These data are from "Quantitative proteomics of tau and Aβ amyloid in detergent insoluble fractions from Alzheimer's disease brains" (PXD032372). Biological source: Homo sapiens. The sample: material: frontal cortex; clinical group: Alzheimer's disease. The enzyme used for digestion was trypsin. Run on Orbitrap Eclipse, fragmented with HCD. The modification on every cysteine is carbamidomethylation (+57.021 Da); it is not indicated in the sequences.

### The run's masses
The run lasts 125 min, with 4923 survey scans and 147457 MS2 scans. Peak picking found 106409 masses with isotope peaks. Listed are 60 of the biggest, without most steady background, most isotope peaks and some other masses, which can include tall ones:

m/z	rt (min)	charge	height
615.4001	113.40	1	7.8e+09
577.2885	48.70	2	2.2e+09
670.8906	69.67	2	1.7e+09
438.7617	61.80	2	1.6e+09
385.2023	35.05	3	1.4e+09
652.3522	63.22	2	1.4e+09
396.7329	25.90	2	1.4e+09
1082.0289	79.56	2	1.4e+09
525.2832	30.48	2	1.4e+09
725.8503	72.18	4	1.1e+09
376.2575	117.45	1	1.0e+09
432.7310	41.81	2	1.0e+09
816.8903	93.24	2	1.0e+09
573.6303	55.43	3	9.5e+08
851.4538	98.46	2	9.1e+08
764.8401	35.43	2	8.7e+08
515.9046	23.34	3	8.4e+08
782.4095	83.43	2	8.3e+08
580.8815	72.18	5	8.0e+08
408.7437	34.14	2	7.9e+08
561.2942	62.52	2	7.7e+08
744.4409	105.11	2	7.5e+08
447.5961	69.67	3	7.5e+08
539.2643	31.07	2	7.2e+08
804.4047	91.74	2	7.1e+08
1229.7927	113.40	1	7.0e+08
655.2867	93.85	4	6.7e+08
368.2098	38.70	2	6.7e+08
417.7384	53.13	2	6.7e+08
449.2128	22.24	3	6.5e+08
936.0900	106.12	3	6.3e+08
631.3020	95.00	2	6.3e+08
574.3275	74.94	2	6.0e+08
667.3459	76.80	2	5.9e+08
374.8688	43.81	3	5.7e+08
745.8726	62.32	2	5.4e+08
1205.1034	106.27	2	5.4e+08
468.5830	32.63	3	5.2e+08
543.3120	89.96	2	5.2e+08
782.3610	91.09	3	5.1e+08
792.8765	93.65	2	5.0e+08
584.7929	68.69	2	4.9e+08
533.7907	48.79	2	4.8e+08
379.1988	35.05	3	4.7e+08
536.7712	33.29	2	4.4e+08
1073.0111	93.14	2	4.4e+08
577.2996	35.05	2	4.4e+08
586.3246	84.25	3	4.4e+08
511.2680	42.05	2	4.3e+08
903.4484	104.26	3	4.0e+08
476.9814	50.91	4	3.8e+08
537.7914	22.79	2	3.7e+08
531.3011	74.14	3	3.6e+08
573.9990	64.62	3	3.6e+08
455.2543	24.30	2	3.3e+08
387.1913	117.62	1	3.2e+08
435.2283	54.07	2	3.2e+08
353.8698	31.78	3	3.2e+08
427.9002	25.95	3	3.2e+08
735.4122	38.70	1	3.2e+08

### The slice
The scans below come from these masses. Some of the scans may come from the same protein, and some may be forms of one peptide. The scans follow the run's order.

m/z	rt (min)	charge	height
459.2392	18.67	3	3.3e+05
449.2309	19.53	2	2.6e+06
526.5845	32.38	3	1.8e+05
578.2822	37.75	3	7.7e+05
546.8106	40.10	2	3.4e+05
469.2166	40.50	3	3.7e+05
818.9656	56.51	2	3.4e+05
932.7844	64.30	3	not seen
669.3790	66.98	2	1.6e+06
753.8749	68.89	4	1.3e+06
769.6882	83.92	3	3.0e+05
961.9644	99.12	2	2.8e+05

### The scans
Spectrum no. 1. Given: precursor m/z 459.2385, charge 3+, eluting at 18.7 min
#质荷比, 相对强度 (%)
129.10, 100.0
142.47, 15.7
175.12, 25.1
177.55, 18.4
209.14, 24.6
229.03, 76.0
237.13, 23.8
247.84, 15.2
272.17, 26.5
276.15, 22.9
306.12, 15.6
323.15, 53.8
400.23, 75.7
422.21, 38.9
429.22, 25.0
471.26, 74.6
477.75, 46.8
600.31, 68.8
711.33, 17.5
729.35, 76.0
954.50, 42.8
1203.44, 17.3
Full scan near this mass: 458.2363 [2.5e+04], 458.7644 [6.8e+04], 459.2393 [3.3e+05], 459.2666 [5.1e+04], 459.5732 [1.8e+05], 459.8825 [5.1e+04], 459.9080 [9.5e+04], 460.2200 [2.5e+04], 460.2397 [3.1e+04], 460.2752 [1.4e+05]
Fragment annotation: y1 +R = 175.12, y2 +P = 272.17, y4 +GA = 400.23, y5 +A = 471.26, y6 +E = 600.31, y7 +E = 729.35, y8++ +K = 429.22, y9 +P = 954.50, y9++ = 477.75, b3 +ANH = 323.15, b4 +V = 422.21, y7-H2O = 711.33, b3-NH3 = 306.12, int(HV-CO) = 209.14, int(HV) = 237.13
Putative IDs: {"ANHVPKEEAGAPR": "very strong"}
Protein: Liprin-alpha-3 (PPFIA3, O75145)

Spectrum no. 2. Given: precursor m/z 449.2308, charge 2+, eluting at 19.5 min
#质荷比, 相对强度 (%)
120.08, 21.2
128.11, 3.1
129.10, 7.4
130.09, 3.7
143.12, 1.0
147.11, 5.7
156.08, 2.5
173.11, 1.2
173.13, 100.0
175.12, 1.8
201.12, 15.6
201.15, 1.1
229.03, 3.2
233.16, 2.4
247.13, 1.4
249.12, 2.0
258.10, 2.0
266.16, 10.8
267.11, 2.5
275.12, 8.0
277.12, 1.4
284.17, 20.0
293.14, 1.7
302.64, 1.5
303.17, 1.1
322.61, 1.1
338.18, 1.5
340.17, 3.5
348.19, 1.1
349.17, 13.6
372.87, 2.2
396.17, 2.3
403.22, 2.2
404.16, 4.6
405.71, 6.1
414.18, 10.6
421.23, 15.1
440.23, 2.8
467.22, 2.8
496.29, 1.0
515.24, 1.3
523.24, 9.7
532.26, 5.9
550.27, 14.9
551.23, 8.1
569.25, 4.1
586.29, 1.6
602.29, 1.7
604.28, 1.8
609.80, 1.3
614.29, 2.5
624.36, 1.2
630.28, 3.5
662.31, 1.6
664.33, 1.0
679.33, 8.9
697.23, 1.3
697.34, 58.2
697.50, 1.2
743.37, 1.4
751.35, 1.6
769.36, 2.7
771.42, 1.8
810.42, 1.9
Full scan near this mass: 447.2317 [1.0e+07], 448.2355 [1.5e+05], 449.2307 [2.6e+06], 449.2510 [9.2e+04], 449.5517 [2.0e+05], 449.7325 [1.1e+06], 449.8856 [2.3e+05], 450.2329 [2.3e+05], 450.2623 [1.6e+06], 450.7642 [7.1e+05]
Fragment annotation: y1 +K = 147.11, y2 +H = 284.17, y3 +H = 421.23, y4 +E = 550.27, y5 +F = 697.34, y5++ = 349.17, y6 +L = 810.42, y6++ = 405.71, b2 +SL = 201.12, b3 +F = 348.19, b5 +EH = 614.29, b6 +H = 751.35, y1-H2O = 129.10, y1-NH3 = 130.09, y2-H2O = 266.16, y3-H2O = 403.22, y4-H2O = 532.26, y5-H2O = 679.33, y5-H2O++ = 340.17, a2 = 173.13, prec-H2O++ = 440.23, int(HH-CO) = 247.13, int(FE-CO) = 249.12, int(EH) = 267.11, int(HH) = 275.12, int(FE) = 277.12, int(FEH-H2O) = 396.17, int(EHH) = 404.16, int(FEH) = 414.18, int(FEHH) = 551.23, imm. F = 120.08
Putative IDs: {"SLFEHHK": "very strong"}
Protein: Liprin-alpha-3 (PPFIA3, O75145) (or a close relative)

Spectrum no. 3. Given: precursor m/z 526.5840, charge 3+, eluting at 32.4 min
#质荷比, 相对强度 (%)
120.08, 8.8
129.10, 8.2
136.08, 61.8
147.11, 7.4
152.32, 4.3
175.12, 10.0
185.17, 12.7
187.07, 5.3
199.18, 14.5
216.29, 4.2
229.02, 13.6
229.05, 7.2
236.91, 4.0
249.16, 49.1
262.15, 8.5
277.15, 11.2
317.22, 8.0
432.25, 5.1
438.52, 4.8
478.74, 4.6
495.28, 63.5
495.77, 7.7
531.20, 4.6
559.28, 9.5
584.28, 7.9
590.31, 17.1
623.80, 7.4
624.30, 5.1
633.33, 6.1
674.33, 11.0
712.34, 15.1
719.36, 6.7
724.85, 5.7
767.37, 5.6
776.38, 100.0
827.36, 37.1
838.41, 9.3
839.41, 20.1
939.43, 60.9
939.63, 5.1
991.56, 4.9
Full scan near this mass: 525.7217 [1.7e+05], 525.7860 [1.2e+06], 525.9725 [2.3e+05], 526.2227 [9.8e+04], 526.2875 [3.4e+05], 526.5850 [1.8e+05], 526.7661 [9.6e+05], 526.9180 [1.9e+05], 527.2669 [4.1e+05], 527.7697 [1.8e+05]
Fragment annotation: y1 +R = 175.12, y2 +S = 262.15, y5 +ELE = 633.33, y9++ = 559.28, y10++ +E = 623.80, y11++ +T = 674.33, y12++ +T = 724.85
Putative IDs: {"ETTEQRAEELESR": "strong"}
Protein: Liprin-alpha-3 (PPFIA3, O75145)
Probable co-eluting peptide: IYGESADAVK, 2+, precursor 526.77. Ions: y1 = 147.11, b2 = 277.15, y3 = 317.22, y4 = 432.25, y6 = 590.31, y7 = 719.36, y8 = 776.38, y9 = 939.43

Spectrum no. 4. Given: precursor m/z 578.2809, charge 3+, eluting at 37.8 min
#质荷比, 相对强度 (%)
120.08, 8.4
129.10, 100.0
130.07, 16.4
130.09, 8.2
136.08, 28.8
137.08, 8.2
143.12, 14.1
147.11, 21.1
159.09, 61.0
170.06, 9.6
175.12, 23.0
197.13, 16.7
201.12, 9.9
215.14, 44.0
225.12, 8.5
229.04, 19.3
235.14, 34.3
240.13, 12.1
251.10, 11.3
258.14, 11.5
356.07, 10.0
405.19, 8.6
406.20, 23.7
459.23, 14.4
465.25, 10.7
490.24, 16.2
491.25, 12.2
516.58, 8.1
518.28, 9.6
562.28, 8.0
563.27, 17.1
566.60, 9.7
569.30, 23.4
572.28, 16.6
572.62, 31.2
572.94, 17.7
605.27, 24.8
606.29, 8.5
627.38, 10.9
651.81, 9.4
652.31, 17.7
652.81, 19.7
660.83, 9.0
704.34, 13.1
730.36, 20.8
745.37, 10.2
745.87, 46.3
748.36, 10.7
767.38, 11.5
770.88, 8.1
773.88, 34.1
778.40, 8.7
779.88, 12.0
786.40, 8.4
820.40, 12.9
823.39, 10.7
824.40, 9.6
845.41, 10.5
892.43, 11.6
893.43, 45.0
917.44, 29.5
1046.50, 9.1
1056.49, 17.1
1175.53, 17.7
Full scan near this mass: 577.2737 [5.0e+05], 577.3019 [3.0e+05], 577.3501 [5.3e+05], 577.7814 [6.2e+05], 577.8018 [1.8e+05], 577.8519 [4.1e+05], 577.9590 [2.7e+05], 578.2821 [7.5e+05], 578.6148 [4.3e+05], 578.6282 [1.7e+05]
Fragment annotation: y1 +R = 175.12, y3 +WE = 490.24, y4 +D = 605.27, y6 +SK = 820.40, y7 +P = 917.44, y7++ = 459.23, y8 +E = 1046.50, y9 +E = 1175.53, y10++ +K = 652.31, y12++ +GV = 730.36, y13++ +S = 773.88, b13++ = 779.88, prec-H2O+++ = 572.28, prec-NH3+++ = 572.62, imm. W = 159.09, y10++ isotope = 652.81
Putative IDs: {"WSGVKEEPSKDWER": "very strong"}
Protein: Liprin-alpha-3 (PPFIA3, O75145)

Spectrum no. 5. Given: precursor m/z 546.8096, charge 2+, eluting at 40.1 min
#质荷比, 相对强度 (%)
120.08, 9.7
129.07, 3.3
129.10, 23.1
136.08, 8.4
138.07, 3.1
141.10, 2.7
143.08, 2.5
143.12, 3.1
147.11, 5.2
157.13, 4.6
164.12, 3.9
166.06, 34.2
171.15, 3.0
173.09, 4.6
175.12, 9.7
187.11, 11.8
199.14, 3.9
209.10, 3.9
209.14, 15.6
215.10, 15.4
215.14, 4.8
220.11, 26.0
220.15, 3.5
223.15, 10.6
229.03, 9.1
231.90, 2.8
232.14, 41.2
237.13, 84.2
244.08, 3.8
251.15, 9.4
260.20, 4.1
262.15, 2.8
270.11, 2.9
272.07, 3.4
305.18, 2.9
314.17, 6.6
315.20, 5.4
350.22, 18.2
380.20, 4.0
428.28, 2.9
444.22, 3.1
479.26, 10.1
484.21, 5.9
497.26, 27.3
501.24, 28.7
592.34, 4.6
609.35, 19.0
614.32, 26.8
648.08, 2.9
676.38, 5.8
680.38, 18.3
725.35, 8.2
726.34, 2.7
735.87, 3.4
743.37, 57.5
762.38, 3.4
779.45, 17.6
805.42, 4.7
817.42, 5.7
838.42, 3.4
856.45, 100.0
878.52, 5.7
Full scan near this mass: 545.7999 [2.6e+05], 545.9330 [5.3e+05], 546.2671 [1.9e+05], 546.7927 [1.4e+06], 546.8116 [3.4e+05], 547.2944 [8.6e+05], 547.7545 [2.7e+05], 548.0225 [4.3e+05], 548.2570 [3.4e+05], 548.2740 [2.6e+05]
Fragment annotation: y1 +R = 175.12, y5 = 609.35, y5++ = 305.18, y6 +A = 680.38, y7 +V = 779.45, y8 +V = 878.52, b2 +DV = 215.10, b3 +V = 314.17, b8 = 805.42, a2 = 187.11
Putative IDs: {"DVVVAPSHLR": "strong"}
Protein: RIMS-binding protein 2 (RIMBP2, O15034)
Probable co-eluting peptide: VHIEIGPDGR, 2+, precursor 546.79. Ions: y2 = 232.14, b2 = 237.13, b3 = 350.22, y4 = 444.22, b4 = 479.26, y5 = 501.24, y6 = 614.32, y7 = 743.37, y8 = 856.45

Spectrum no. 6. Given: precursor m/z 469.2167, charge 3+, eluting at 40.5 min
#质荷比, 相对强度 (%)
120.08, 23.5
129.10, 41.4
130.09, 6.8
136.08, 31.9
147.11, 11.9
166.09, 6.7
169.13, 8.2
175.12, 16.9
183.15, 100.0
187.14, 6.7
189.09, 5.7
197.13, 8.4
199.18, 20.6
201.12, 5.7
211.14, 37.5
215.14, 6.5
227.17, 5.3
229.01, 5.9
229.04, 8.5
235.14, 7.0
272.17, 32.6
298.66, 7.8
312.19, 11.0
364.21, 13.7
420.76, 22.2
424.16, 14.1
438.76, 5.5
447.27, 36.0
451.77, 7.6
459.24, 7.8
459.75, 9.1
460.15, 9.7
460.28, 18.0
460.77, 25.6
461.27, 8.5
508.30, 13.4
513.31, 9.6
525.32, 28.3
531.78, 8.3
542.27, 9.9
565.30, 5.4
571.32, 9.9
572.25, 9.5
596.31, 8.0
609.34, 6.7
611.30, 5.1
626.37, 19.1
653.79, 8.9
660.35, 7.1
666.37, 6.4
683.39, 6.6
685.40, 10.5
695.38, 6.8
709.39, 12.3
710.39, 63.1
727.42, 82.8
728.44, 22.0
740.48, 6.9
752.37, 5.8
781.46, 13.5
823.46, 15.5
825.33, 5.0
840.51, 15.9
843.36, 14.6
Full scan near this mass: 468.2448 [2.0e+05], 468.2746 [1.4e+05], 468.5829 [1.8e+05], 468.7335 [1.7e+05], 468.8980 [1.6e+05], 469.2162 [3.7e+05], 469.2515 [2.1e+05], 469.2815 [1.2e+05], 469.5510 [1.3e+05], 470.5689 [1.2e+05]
Fragment annotation: y1 +R = 175.12, y4 +GFY = 542.27, y7 +DAD = 843.36, y10++ +GDK = 572.25, y11++ +Y = 653.79, a2 = 235.14, imm. F = 120.08, imm. Y = 136.08
Putative IDs: {"VYGDKDADGFYR": "strong"}
Protein: RIMS-binding protein 2 (RIMBP2, O15034)

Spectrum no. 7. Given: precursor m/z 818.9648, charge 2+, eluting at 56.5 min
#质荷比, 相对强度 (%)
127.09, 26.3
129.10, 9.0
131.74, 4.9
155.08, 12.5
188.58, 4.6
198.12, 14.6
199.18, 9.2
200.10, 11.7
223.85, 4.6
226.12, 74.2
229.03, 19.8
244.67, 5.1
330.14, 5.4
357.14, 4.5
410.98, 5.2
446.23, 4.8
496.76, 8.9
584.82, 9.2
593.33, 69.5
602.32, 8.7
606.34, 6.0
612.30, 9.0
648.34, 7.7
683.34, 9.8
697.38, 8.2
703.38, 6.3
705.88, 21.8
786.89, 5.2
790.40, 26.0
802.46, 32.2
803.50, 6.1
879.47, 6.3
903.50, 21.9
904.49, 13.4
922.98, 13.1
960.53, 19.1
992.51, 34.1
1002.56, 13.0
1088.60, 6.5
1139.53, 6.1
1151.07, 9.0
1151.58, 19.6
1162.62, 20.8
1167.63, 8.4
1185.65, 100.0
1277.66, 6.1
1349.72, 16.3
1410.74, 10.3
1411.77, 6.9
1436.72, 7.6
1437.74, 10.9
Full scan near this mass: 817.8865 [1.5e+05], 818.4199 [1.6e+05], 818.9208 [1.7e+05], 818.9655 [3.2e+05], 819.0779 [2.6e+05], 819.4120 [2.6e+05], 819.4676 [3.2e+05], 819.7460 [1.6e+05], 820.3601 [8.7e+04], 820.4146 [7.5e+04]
Fragment annotation: y6 = 606.34, y8 +PV = 802.46, y10 +GT = 960.53, y11 +Q = 1088.60, y12 +P = 1185.65, y12++ = 593.33, y14 +PQ = 1410.74, y14++ = 705.88, y1-H2O = 129.10, y12-H2O = 1167.63, y12-NH3++ = 584.82, y13-H2O++ = 648.34, y14-NH3++ = 697.38, a2 = 199.18
Putative IDs: {"ILPQPQGTPVSTTVAK": "strong"}
Protein: RIMS-binding protein 2 (RIMBP2, O15034)

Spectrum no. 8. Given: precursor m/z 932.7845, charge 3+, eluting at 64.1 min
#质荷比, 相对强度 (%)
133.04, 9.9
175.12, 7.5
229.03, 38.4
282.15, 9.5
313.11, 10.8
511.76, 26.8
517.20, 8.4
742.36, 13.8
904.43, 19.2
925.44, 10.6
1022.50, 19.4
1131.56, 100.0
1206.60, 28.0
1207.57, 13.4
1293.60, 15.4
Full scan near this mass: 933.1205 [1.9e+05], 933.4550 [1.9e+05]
Fragment annotation: y1 +R = 175.12, y9 = 925.44, y10 +P = 1022.50, y10++ = 511.76, y12 +PS = 1206.60, y13 +S = 1293.60, y23++ = 1131.56, b5-H2O = 517.20, imm. C(cam) = 133.04
Putative IDs: {"SSCSLPPSLTTSTLASPSPPSSGHSTPR": "weak"}
Protein: Liprin-alpha-3 (PPFIA3, O75145), if the peptide is right

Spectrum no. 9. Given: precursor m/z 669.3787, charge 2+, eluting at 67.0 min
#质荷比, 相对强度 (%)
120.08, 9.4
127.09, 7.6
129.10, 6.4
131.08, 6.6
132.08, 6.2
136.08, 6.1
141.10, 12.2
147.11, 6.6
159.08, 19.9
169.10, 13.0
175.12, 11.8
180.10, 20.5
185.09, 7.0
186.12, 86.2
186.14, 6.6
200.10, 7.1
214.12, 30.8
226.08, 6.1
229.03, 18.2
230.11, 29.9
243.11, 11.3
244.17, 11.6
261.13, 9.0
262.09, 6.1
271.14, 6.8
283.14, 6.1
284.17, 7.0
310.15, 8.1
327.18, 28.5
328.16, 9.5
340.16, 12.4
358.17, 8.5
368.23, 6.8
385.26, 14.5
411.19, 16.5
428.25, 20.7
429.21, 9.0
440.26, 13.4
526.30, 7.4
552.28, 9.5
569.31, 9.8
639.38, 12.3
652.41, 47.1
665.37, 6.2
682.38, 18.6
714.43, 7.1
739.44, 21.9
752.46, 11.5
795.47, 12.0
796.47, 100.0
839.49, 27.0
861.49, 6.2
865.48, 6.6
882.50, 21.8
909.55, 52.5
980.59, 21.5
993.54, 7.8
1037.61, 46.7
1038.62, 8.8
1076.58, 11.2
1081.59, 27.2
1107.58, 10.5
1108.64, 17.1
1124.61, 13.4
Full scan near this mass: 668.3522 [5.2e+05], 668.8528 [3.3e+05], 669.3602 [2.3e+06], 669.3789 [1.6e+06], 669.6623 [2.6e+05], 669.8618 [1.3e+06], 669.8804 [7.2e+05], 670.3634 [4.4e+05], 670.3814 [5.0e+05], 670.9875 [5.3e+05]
Fragment annotation: y1 +R = 175.12, y3 +PL = 385.26, y6 +PGL = 652.41, y7 +S = 739.44, y8 +G = 796.47, y9 +L = 909.55, y10 +A = 980.59, y11 +G = 1037.61, y12 +A = 1108.64, b2 +SA = 159.08, b3 +A = 230.11, b5 +AG = 358.17, b6 +A = 429.21, y3-NH3 = 368.23, b4-H2O = 283.14, b5-H2O = 340.16, a2 = 131.08, int(SP) = 185.09, int(AAG) = 200.10, int(AAA) = 214.12, int(AAAG) = 271.14
Putative IDs: {"SAAAGALGSPGLPLR": "very strong"}
Protein: Liprin-alpha-3 (PPFIA3, O75145)

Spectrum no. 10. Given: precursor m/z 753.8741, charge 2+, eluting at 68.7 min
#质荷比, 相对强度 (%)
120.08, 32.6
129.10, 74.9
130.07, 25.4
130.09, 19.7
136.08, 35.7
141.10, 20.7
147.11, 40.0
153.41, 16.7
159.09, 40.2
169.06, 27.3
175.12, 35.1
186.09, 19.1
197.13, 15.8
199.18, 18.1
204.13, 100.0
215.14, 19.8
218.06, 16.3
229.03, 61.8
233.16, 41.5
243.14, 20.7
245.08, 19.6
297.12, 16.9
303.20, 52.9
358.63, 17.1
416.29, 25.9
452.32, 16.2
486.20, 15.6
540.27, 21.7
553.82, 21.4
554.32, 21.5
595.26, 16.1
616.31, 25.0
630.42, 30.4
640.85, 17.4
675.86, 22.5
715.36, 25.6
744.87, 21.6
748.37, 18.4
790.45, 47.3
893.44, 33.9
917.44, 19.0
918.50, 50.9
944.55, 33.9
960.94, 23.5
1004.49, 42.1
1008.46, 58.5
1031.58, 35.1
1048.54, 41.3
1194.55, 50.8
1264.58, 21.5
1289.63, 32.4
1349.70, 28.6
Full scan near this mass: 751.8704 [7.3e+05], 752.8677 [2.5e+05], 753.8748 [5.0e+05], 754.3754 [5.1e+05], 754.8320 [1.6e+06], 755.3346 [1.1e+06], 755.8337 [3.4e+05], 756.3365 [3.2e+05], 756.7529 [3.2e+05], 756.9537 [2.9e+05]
Fragment annotation: y1 +K = 147.11, y2 +G = 204.13, y3 +V = 303.20, y4 +L = 416.29, y6 +TL = 630.42, y7 +C = 790.45, y8 +Q = 918.50, y9 +L = 1031.58, y1-H2O = 129.10, y1-NH3 = 130.09, prec-H2O++ = 744.87
Putative IDs: {"GSSDELQCTLLVGK": "very strong"}
Protein: RIMS-binding protein 2 (RIMBP2, O15034)

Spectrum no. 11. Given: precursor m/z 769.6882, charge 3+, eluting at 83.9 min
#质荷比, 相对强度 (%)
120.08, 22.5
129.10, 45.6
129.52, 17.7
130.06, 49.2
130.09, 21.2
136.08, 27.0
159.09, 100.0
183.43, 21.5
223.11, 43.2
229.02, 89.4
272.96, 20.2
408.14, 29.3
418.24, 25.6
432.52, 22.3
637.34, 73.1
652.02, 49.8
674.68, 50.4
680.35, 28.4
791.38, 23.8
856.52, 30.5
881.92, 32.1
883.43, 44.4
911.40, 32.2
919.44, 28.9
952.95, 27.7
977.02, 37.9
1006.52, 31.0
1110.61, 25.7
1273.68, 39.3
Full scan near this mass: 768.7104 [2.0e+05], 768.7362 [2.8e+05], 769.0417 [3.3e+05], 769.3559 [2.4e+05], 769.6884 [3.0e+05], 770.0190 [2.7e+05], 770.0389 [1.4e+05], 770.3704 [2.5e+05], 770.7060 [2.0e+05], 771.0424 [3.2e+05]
Fragment annotation: none
Putative IDs: no peptide assigned

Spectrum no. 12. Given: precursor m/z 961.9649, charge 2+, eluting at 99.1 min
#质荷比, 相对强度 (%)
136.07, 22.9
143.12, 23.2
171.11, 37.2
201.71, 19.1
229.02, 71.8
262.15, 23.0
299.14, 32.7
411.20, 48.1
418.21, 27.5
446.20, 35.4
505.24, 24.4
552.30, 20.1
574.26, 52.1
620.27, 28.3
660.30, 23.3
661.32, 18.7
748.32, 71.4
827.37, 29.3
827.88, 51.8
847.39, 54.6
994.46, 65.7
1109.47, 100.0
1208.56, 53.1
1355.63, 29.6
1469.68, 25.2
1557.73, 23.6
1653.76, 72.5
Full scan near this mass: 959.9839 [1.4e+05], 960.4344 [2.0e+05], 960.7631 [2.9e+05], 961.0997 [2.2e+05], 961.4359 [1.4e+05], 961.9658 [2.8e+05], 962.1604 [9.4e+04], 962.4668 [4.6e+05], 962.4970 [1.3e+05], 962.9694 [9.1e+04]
Fragment annotation: y2 +SR = 262.15, y4 +NE = 505.24, y5 +D = 620.27, y6 +Q = 748.32, y7 +V = 847.39, y8 +F = 994.46, y9 +D = 1109.47, y10 +V = 1208.56, y11 +F = 1355.63, y12 +N = 1469.68, y14 +PS = 1653.76, y14++ = 827.37, b2 +GL = 171.11, a2 = 143.12, int(PSN) = 299.14, int(PSNFVD) = 660.30, y14++ isotope = 827.88
Putative IDs: {"GLVPSNFVDFVQDNESR": "very strong"}
Protein: RIMS-binding protein 2 (RIMBP2, O15034)

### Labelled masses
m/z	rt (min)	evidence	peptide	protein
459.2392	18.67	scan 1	ANHVPKEEAGAPR	PPFIA3
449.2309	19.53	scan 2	SLFEHHK	PPFIA3 (or a close relative)
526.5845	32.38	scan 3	ETTEQRAEELESR	PPFIA3
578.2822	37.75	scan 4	WSGVKEEPSKDWER	PPFIA3
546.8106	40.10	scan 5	DVVVAPSHLR	RIMBP2
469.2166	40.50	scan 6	VYGDKDADGFYR	RIMBP2
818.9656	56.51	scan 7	ILPQPQGTPVSTTVAK	RIMBP2
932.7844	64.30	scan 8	SSCSLPPSLTTSTLASPSPPSSGHSTPR (uncertain)	PPFIA3, if the peptide is right
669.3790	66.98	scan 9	SAAAGALGSPGLPLR	PPFIA3
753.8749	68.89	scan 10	GSSDELQCTLLVGK	RIMBP2
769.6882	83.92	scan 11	unknown	-
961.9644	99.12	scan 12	GLVPSNFVDFVQDNESR	RIMBP2

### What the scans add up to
- Scans 1, 2, 3, 4 and 9: 5 peptides of Liprin-alpha-3 (PPFIA3, O75145). These scans cover residues 158-164, 546-559, 625-637, 692-704 and 1156-1170 of its 1194 residues. 1 of the peptides could also come from a close relative. Scan 8 may belong here too.
- Scans 5, 6, 7, 10 and 12: 5 peptides of RIMS-binding protein 2 (RIMBP2, O15034). These scans cover residues 222-238, 375-398, 655-670 and 885-896 of its 1052 residues.